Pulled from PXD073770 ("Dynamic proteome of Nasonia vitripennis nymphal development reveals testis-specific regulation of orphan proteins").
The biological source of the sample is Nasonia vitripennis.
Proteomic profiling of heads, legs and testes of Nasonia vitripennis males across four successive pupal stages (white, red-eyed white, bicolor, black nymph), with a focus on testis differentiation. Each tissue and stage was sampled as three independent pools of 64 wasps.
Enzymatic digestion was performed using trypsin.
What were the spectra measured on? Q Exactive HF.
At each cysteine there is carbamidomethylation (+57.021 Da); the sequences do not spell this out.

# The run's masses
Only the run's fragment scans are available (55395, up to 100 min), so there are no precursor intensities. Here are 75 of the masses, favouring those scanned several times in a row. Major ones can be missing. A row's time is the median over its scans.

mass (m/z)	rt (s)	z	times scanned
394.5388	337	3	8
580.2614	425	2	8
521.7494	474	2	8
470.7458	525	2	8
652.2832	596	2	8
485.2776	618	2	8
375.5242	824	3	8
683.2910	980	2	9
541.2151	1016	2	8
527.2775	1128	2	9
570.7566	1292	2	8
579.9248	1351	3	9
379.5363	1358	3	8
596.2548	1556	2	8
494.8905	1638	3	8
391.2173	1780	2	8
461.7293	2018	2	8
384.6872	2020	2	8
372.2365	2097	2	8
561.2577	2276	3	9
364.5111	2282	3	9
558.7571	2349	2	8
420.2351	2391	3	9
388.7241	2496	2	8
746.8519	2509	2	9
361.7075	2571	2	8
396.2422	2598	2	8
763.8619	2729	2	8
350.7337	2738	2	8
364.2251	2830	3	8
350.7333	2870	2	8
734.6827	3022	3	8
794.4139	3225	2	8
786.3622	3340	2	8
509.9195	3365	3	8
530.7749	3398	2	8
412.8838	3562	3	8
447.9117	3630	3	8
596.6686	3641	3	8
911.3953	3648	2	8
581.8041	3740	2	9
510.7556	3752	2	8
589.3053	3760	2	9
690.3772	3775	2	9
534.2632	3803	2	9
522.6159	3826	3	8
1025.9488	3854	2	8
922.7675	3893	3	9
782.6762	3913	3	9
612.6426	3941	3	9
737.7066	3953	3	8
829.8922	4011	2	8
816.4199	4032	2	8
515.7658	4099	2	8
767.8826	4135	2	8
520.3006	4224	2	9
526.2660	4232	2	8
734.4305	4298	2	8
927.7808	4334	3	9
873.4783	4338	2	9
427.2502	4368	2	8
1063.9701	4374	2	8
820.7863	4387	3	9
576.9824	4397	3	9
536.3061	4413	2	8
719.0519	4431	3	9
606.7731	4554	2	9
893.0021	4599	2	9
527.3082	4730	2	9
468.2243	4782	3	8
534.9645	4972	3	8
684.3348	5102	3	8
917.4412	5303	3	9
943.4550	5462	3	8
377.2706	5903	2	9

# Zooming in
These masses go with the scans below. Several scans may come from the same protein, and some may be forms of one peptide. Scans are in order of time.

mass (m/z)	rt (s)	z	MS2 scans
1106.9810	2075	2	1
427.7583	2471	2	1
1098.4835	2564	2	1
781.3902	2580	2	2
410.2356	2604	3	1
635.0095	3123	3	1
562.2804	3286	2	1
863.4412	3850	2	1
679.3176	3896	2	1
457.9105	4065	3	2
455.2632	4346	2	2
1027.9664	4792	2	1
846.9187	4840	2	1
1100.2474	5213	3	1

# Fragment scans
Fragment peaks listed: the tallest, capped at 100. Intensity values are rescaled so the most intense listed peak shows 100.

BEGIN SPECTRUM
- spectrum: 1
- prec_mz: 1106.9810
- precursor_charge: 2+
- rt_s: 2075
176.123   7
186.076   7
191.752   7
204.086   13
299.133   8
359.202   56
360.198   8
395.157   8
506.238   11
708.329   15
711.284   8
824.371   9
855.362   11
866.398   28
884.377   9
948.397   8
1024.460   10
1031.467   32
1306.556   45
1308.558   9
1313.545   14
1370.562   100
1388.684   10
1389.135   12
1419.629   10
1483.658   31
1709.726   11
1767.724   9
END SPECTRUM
Ions assigned: 1370.56 -> y13+; 359.20 -> y3+; 1306.56 -> y13-CH4SO+; 1483.66 -> y14+; 866.40 -> y8+; 708.33 -> y6+; 1313.55 -> y12+; 855.36 -> y16++; 506.24 -> y4+; 1709.73 -> y16+; 1024.46 -> y10+; 824.37 -> b9-H2O+; 711.28 -> b8-H2O+; 948.40 -> y18++; 299.13 -> b4-H2O+
Peptide: ASSAEGPEIGCESASATTM(ox)PSR selected as M+1 - fairly high

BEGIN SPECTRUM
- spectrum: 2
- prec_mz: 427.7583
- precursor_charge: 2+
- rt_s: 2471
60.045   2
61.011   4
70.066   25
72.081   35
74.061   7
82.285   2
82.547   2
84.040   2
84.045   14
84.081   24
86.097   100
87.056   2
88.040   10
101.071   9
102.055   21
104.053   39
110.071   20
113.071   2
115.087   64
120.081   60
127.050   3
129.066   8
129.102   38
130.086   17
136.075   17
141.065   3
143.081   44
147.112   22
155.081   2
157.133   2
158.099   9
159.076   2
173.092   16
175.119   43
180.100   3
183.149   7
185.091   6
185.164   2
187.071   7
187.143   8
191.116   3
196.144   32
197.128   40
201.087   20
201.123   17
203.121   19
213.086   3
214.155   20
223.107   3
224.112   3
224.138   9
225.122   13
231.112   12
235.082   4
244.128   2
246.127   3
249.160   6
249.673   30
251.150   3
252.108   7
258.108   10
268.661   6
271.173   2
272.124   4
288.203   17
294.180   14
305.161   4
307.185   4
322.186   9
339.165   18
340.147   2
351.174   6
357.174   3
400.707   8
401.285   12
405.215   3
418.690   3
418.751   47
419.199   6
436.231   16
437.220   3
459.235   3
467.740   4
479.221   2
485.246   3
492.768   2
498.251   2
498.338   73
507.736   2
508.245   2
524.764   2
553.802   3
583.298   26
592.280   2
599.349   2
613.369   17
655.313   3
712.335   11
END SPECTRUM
Ions assigned: 86.10 -> L/I immonium; 498.34 -> y4+; 418.75 -> precursor-H2O++; 175.12 -> y1+; 249.67 -> y4++; 70.07 -> P immonium; 214.16 -> a2+; 339.17 -> b3-H2O+; 288.20 -> y2+; 613.37 -> y5+; 84.05 -> Q-NH3 immonium; 225.12 -> b2-NH3+; 401.29 -> y3+; 88.04 -> D immonium; 101.07 -> a1+; 224.14 -> b2-H2O+; 307.19 -> y5++; 357.17 -> b3+; 271.17 -> y2-NH3+; 340.15 -> b3-NH3+
Peptide: QIDPIIR - high

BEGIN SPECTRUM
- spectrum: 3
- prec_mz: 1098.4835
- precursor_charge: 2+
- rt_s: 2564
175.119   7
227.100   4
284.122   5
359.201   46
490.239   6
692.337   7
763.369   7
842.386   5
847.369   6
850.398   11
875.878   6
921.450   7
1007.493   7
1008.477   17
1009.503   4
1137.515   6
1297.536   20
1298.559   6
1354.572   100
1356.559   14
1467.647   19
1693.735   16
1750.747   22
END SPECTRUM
Ions assigned: 1354.57 -> y13+; 359.20 -> y3+; 1750.75 -> y17+; 1297.54 -> y12+; 1467.65 -> y14+; 1008.48 -> y10+; 1693.74 -> y16+; 850.40 -> y8+; 921.45 -> y9+; 763.37 -> y7+; 175.12 -> y1+; 692.34 -> y6+; 490.24 -> y4+; 847.37 -> y16++; 1137.52 -> y11+; 875.88 -> y17++; 284.12 -> internal-EGP; 842.39 -> b9+; 227.10 -> internal-PE
Peptide: ASSAEGPEIGCESASATTMPSR - high

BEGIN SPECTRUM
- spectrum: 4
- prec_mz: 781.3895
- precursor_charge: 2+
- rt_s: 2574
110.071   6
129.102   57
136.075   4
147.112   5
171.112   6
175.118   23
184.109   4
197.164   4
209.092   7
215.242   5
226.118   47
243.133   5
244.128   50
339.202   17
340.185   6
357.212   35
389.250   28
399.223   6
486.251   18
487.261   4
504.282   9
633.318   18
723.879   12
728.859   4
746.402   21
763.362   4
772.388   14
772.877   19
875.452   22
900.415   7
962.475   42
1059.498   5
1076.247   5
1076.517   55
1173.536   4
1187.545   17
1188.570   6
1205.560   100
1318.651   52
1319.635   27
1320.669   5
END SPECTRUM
Ions assigned: 1205.56 -> y10+; 1076.52 -> y9+; 1318.65 -> y11+; 244.13 -> b2+; 226.12 -> b2-H2O+; 962.48 -> y8+; 357.21 -> b3+; 389.25 -> y3+; 175.12 -> y1+; 875.45 -> y7+; 746.40 -> y6+; 772.88 -> precursor-NH3++; 486.25 -> b4+; 633.32 -> y5+; 1187.55 -> y10-H2O+; 339.20 -> b3-H2O+; 772.39 -> precursor-H2O++; 723.88 -> y12++; 504.28 -> y4+; 340.19 -> b3-NH3+; 1059.50 -> y9-NH3+; 243.13 -> internal-IE; 1173.54 -> b10+
Peptide: DKIENSEIEDTLR - high

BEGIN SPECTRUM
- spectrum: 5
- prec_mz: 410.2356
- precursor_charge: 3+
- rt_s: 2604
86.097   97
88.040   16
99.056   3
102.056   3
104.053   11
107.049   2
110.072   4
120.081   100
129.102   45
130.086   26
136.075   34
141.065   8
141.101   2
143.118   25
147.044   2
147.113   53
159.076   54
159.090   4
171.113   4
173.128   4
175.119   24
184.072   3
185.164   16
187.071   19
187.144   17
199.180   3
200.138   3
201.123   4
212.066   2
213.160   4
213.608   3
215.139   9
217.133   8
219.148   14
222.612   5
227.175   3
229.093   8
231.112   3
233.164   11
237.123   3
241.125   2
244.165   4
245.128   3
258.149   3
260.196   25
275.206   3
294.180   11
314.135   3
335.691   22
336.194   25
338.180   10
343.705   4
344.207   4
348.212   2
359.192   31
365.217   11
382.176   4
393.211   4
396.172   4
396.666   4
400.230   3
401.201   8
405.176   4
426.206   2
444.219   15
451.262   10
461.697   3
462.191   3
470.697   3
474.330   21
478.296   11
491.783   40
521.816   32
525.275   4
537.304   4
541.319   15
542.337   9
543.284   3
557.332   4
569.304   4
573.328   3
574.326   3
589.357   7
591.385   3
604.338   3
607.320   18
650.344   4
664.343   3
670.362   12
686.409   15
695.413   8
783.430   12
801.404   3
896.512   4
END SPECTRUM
Ions assigned: 86.10 -> L/I immonium; 159.08 -> a2+; 147.11 -> y1+; 129.10 -> y1-H2O+; 521.82 -> y9++; 130.09 -> y1-NH3+; 260.20 -> y2+; 474.33 -> y4+; 187.07 -> b2+; 187.14 -> y3++; 88.04 -> a1+; 686.41 -> y6+; 444.22 -> b4+; 589.36 -> y5+; 222.61 -> b4++; 343.71 -> y6++; 525.28 -> b5-H2O+; 557.33 -> y10++; 314.14 -> internal-PDT; 543.28 -> b5+; 213.61 -> b4-H2O++; 426.21 -> b4-H2O+; 348.21 -> y9+++
Peptide: DATRVPDTLLK - high

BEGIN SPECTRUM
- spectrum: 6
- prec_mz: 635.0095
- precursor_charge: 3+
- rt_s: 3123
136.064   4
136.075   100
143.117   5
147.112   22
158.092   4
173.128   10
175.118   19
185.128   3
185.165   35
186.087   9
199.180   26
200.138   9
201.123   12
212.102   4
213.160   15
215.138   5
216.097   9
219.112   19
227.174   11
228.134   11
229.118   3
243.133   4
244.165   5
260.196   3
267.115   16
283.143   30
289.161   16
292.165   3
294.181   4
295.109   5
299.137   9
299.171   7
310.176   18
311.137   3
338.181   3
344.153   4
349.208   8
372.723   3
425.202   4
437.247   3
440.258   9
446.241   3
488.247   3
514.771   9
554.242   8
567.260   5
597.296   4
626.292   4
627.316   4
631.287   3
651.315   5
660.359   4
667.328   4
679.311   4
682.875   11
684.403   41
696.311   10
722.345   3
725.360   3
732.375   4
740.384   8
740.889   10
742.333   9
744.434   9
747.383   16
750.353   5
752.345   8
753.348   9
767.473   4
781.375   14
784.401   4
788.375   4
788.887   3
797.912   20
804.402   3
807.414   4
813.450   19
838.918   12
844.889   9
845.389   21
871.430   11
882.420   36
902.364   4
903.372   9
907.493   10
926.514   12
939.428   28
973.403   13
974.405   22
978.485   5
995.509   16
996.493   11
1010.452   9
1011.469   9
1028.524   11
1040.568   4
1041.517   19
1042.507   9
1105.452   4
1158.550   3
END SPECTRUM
Ions assigned: 136.08 -> Y immonium; 882.42 -> y7+; 147.11 -> y1+; 310.18 -> y2+; 995.51 -> y8+; 781.38 -> y6+; 907.49 -> b7+; 744.43 -> b6+; 554.24 -> y4+; 651.32 -> internal-PLNYY; 978.49 -> y8-NH3+; 667.33 -> y5+; 425.20 -> y3+; 488.25 -> internal-PLNY; 292.17 -> y2-H2O+; 372.72 -> b6++; 1158.55 -> y9+
Peptide: KKPLNYYITNIEDYK selected as M+1 - high

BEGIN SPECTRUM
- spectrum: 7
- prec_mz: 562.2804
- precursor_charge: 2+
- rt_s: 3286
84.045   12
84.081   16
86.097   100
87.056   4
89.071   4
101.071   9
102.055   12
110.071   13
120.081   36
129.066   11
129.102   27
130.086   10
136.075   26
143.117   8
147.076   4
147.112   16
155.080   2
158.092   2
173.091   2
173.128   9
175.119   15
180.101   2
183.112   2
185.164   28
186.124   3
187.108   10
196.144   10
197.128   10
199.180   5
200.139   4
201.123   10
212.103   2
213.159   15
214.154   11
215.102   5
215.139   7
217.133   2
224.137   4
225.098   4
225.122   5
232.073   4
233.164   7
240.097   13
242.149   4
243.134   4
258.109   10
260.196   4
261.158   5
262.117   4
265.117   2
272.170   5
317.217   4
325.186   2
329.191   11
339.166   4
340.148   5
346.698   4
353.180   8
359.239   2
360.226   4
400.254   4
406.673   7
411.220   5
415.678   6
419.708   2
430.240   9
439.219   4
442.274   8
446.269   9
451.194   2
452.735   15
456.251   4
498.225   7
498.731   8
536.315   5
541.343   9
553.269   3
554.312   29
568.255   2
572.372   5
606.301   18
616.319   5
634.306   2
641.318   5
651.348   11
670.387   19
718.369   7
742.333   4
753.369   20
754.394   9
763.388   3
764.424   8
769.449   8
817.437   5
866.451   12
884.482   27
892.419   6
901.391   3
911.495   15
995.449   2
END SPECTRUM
Ions assigned: 86.10 -> L/I immonium; 120.08 -> F immonium; 753.37 -> y6+; 606.30 -> y5+; 175.12 -> y1+; 240.10 -> b2-H2O+; 866.45 -> y7+; 84.05 -> E-H2O immonium; 102.06 -> a1+; 258.11 -> b2+; 101.07 -> Q immonium; 446.27 -> y4+; 353.18 -> b3-H2O+; 553.27 -> precursor-H2O++; 158.09 -> y1-NH3+; 359.24 -> y3+
Peptide: EQLFCSLAR - high

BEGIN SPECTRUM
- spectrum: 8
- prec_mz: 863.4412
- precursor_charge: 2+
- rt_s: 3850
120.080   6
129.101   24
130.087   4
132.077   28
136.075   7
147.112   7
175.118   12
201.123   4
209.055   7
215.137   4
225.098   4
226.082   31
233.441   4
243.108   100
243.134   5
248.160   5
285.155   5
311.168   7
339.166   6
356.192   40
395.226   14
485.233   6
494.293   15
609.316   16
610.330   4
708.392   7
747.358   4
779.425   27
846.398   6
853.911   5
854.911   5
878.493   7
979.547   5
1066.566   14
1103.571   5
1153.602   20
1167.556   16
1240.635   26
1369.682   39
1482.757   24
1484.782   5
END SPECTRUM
Ions assigned: 243.11 -> b2+; 356.19 -> b3+; 1369.68 -> y13+; 226.08 -> b2-NH3+; 779.43 -> y7+; 1240.64 -> y12+; 129.10 -> y1-H2O+; 1482.76 -> y14+; 1153.60 -> y11+; 609.32 -> y5+; 494.29 -> y4+; 1066.57 -> y10+; 395.23 -> y3+; 878.49 -> y8+; 147.11 -> y1+; 708.39 -> y6+; 120.08 -> F immonium; 485.23 -> b4+; 339.17 -> b3-NH3+; 248.16 -> y2+; 979.55 -> y9+; 243.13 -> internal-IE; 225.10 -> b2-H2O+; 201.12 -> internal-TV; 215.14 -> internal-IE-CO; 130.09 -> y1-NH3+
Peptide: NQIESSSTVAVDVFTK selected as M+1 - high

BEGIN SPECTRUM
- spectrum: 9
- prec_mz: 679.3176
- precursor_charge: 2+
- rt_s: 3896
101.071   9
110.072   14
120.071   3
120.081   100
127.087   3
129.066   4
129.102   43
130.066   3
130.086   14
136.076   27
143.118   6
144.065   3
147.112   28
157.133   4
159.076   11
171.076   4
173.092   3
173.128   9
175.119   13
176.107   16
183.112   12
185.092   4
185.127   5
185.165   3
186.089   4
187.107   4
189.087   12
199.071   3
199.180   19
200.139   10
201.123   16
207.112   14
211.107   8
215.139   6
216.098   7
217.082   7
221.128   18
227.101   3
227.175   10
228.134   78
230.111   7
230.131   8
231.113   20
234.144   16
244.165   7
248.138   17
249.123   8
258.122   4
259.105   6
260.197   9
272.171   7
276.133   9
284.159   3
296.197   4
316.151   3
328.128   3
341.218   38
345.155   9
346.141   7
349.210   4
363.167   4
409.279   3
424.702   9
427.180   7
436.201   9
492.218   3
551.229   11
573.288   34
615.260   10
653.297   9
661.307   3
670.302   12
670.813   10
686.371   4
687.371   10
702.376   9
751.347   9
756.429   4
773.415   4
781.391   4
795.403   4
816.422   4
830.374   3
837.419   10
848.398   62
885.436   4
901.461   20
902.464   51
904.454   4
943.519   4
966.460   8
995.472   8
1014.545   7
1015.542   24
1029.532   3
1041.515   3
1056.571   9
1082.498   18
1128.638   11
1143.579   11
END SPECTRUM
Ions assigned: 120.08 -> F immonium; 848.40 -> y8+; 129.10 -> y1-H2O+; 147.11 -> y1+; 1082.50 -> y10+; 248.14 -> a2+; 234.14 -> y2+; 130.09 -> y1-NH3+; 551.23 -> y5+; 615.26 -> internal-PSIDSD; 101.07 -> a1+; 345.16 -> b3-H2O+; 751.35 -> y7+; 276.13 -> b2+; 436.20 -> y4+; 424.70 -> y8++; 995.47 -> y9+; 346.14 -> b3-NH3+; 259.11 -> b2-NH3+; 258.12 -> b2-H2O+; 363.17 -> b3+; 492.22 -> b4-H2O+; 316.15 -> internal-SID
Peptide: QFSFPSIDSDSK - high
Probable second peptide in the scan: LNLISQLPEAEK [z=2] - 228.13 -> b2+; 341.22 -> b3+; 573.29 -> y5+; 686.37 -> y6+; 901.46 -> y8+; 1014.55 -> y9+

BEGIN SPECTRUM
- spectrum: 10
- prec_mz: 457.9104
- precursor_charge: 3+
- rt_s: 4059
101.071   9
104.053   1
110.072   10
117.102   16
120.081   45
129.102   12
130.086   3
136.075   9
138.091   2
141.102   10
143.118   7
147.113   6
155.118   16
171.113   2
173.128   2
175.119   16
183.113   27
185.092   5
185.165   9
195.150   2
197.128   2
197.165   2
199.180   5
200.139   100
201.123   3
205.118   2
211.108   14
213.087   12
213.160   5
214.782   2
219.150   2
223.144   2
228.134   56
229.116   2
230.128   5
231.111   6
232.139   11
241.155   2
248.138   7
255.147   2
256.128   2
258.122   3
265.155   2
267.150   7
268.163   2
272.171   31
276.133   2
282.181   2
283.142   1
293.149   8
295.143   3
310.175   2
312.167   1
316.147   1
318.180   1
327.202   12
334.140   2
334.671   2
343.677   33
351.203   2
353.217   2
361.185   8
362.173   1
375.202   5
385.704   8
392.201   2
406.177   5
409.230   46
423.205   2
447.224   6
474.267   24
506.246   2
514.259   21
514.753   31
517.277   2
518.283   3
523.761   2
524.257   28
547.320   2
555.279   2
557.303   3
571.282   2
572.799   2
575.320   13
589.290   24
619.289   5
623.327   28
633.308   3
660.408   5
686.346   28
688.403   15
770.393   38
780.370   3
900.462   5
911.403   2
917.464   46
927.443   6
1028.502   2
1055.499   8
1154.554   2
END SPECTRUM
Ions assigned: 200.14 -> a2+; 228.13 -> b2+; 917.46 -> y7+; 409.23 -> y3+; 120.08 -> F immonium; 770.39 -> y6+; 272.17 -> y2+; 514.75 -> y8-NH3++; 623.33 -> y5+; 524.26 -> y4+; 514.26 -> y8-H2O++; 175.12 -> y1+; 211.11 -> b2-NH3+; 327.20 -> b3+; 110.07 -> H immonium; 101.07 -> Q immonium; 185.17 -> internal-LV-CO; 385.70 -> y6++; 267.15 -> internal-FF-CO; 248.14 -> internal-QF-CO; 375.20 -> internal-VQF; 213.16 -> internal-LV; 295.14 -> internal-FF; 1028.50 -> y8-NH3+; 572.80 -> y9++; 205.12 -> y3++; 276.13 -> internal-QF; 310.18 -> b3-NH3+; 506.25 -> y4-H2O+; 392.20 -> y3-NH3+; 423.21 -> internal-QFF; 255.15 -> y2-NH3+; 312.17 -> y5++; 362.17 -> internal-FVD
Peptide: NLVQFFVDHPR - high
Probable second peptide in the scan: KIEFGLPDLEGR [z=3] - 232.14 -> y2+; 361.19 -> y3+; 474.27 -> y4+; 575.32 -> b5+; 589.29 -> y5+; 686.35 -> y6+; 688.40 -> b6+

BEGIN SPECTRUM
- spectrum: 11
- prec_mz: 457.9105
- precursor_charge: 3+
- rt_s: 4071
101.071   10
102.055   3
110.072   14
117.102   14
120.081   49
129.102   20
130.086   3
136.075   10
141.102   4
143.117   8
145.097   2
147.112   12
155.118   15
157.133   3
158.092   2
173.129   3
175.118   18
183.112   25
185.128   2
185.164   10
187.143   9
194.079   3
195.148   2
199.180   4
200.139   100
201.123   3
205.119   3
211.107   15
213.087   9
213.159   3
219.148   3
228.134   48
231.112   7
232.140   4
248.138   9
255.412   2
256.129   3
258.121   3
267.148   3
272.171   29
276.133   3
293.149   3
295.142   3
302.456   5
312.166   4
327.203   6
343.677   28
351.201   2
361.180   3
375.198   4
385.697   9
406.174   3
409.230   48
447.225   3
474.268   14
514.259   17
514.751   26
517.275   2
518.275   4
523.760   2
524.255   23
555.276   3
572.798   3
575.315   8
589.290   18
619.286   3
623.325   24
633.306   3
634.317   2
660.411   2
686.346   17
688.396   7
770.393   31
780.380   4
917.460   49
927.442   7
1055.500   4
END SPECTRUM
Same precursor as scan 10 and at about the same time. Recurring here: scan 10's y3++, y4+, y5+, y5++, y6+, y6++, y7+ and y9++.
Ions assigned: 200.14 -> a2+; 917.46 -> y7+; 120.08 -> F immonium; 409.23 -> y3+; 228.13 -> b2+; 770.39 -> y6+; 272.17 -> y2+; 514.75 -> y8-NH3++; 623.33 -> y5+; 524.26 -> y4+; 175.12 -> y1+; 514.26 -> y8-H2O++; 211.11 -> b2-NH3+; 110.07 -> H immonium; 101.07 -> Q immonium; 185.16 -> internal-LV-CO; 248.14 -> internal-QF-CO; 385.70 -> y6++; 327.20 -> b3+; 312.17 -> y5++; 267.15 -> internal-FF-CO; 572.80 -> y9++; 213.16 -> internal-LV; 295.14 -> internal-FF; 276.13 -> internal-QF; 205.12 -> y3++; 158.09 -> y1-NH3+
Peptide: NLVQFFVDHPR - high
Probable second peptide in the scan: KIEFGLPDLEGR [z=3] - 232.14 -> y2+; 361.18 -> y3+; 474.27 -> y4+; 575.32 -> b5+; 589.29 -> y5+; 686.35 -> y6+

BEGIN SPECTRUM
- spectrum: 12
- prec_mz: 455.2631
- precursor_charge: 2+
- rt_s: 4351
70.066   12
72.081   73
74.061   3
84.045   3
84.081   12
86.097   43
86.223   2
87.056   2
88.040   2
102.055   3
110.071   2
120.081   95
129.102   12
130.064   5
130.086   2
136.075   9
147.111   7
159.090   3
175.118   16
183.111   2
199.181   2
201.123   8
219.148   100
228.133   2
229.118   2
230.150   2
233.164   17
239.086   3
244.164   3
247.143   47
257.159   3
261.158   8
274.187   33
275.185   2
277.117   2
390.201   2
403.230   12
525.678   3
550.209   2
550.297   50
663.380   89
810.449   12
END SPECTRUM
Ions assigned: 219.15 -> a2+; 120.08 -> F immonium; 663.38 -> y5+; 72.08 -> V immonium; 550.30 -> y4+; 247.14 -> b2+; 86.10 -> L/I immonium; 274.19 -> y2+; 233.16 -> internal-FL-CO; 175.12 -> y1+; 810.45 -> y6+; 403.23 -> y3+; 201.12 -> internal-EV-CO; 261.16 -> internal-FL; 102.06 -> E immonium; 84.05 -> E-H2O immonium; 257.16 -> y2-NH3+; 229.12 -> internal-EV; 390.20 -> internal-LFE; 277.12 -> internal-FE
Peptide: VFLFEVR - high

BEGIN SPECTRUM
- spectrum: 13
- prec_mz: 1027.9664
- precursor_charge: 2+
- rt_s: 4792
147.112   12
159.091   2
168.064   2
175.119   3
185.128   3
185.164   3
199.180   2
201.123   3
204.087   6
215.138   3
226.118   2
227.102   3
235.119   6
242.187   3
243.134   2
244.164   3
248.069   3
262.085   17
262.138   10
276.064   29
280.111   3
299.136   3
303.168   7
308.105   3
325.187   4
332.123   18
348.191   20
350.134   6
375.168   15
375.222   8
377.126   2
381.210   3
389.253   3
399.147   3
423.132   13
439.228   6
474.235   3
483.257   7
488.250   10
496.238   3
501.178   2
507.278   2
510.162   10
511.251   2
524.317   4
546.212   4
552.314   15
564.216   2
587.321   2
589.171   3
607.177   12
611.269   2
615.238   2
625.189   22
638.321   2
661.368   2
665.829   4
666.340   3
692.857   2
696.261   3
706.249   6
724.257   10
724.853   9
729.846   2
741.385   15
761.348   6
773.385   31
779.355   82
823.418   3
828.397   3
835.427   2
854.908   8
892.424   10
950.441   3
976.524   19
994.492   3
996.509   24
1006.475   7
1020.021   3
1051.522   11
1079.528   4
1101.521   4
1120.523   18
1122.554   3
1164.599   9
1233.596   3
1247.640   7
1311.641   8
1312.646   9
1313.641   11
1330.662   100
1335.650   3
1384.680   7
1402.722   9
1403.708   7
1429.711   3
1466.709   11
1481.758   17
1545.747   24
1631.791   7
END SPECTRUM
Ions assigned: 1330.66 -> y12+; 779.36 -> y7+; 276.06 -> b2+; 625.19 -> b5+; 1120.52 -> y10+; 332.12 -> internal-FSD-H2O; 552.31 -> internal-PINNL; 423.13 -> b3+; 607.18 -> b5-H2O+; 147.11 -> y1+; 1313.64 -> y12-NH3+; 892.42 -> y8+; 510.16 -> b4+; 724.26 -> b6+; 1312.65 -> y12-H2O+; 1631.79 -> y15+; 1006.48 -> y9+; 350.13 -> internal-FSD; 706.25 -> b6-H2O+; 439.23 -> internal-PINN; 761.35 -> y7-H2O+; 325.19 -> internal-PIN; 665.83 -> y12++; 308.11 -> internal-CF; 496.24 -> y4+; 381.21 -> y3+; 280.11 -> internal-CF-CO; 1429.71 -> y13+; 399.15 -> internal-PADD; 696.26 -> a6+; 1233.60 -> y11+; 248.07 -> a2+; 611.27 -> y5+
Peptide: DCFSDVPINNLPADDFSK selected as M+1 - high

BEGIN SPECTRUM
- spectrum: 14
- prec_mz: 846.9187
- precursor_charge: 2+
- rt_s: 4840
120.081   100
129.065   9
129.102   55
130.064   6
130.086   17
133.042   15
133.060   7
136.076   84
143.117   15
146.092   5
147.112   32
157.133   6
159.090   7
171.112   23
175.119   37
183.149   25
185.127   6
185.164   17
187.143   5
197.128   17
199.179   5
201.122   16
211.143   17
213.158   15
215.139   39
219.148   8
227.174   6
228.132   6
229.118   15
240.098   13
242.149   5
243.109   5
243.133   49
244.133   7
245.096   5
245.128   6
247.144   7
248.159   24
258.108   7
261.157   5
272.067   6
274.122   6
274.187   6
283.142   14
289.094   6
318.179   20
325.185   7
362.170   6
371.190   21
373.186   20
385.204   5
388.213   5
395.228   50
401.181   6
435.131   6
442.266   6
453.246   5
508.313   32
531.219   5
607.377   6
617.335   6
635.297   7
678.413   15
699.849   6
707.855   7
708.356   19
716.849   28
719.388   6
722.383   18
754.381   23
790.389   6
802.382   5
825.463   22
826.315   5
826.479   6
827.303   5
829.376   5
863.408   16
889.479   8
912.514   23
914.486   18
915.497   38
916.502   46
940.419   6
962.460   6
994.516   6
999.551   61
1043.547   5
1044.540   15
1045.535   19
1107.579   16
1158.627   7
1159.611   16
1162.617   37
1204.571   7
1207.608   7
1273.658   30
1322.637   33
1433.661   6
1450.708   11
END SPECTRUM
Ions assigned: 120.08 -> F immonium; 136.08 -> Y immonium; 999.55 -> y9+; 129.10 -> y1-H2O+; 395.23 -> y3+; 243.13 -> b2+; 215.14 -> a2+; 1162.62 -> y10+; 1322.64 -> y11+; 147.11 -> y1+; 508.31 -> y4+; 716.85 -> y12-H2O++; 248.16 -> y2+; 912.51 -> y8+; 171.11 -> internal-AV; 371.19 -> b3+; 318.18 -> internal-FAV; 130.09 -> y1-NH3+; 185.16 -> internal-VI-CO; 213.16 -> internal-VI; 143.12 -> internal-AV-CO; 133.04 -> C(cam) immonium; 678.41 -> y6+; 240.10 -> internal-EQ-H2O; 1450.71 -> y12+; 258.11 -> internal-EQ; 790.39 -> y13++; 1433.66 -> y12-NH3+; 607.38 -> y5+; 289.09 -> internal-QC; 261.16 -> internal-IF; 531.22 -> b4+
Peptide: IEQCYSSFAVIFTK - high

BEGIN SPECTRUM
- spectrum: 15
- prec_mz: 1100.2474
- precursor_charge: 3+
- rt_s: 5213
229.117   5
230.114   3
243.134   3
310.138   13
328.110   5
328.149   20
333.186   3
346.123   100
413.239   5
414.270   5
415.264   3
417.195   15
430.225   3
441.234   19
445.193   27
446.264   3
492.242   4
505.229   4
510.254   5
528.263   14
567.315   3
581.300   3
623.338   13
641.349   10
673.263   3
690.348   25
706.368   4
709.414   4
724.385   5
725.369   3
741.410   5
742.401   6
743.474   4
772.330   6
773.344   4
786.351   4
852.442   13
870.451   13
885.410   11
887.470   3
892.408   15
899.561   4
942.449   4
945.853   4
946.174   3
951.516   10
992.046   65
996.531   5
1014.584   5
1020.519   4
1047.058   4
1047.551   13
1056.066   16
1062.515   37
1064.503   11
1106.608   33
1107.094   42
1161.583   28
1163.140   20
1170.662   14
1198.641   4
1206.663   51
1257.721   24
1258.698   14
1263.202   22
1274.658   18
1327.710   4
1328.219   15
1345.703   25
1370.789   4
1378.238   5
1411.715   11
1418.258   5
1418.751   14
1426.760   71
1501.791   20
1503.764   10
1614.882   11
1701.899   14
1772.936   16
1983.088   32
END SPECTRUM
Ions assigned: -
Peptide: unknown

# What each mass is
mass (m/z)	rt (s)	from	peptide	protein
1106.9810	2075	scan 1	ASSAEGPEIGCESASATTM(ox)PSR selected as M+1	G domain-containing protein (A0A7M7G4G5)
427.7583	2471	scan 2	QIDPIIR	G domain-containing protein (A0A7M7G4G5)
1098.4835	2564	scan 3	ASSAEGPEIGCESASATTMPSR	G domain-containing protein (A0A7M7G4G5)
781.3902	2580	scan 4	DKIENSEIEDTLR	G domain-containing protein (A0A7M7G4G5)
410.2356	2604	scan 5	DATRVPDTLLK	G domain-containing protein (A0A7M7G4G5)
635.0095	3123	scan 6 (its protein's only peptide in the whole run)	KKPLNYYITNIEDYK selected as M+1	Fork-head domain-containing protein (A0A7M7T6Q7) (rests on one peptide)
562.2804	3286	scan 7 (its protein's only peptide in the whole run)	EQLFCSLAR	Fork-head domain-containing protein (A0A7M7T6Q7) (rests on one peptide)
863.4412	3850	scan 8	NQIESSSTVAVDVFTK selected as M+1	G domain-containing protein (A0A7M7G4G5)
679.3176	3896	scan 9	QFSFPSIDSDSK	G domain-containing protein (A0A7M7G4G5)
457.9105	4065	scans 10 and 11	NLVQFFVDHPR	G domain-containing protein (A0A7M7G4G5)
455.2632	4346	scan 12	VFLFEVR	G domain-containing protein (A0A7M7G4G5)
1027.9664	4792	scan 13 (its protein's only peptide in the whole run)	DCFSDVPINNLPADDFSK selected as M+1	Fork-head domain-containing protein (A0A7M7T6Q7) (rests on one peptide)
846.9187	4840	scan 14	IEQCYSSFAVIFTK	G domain-containing protein (A0A7M7G4G5)
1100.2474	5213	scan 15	unknown	-

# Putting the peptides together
- Scans 1, 2, 3, 4, 5, 8, 9, 10, 11, 12 and 14: 9 peptides of G domain-containing protein (100119416, A0A7M7G4G5). These scans cover residues 83-104, 182-195, 232-242, 269-298, 351-366 and 372-391 of its 518 residues.
- Scans 6, 7 and 13: 3 peptides of Fork-head domain-containing protein (A0A7M7T6Q7). These scans cover residues 991-999, 1060-1077 and 1792-1806 of its 1820 residues.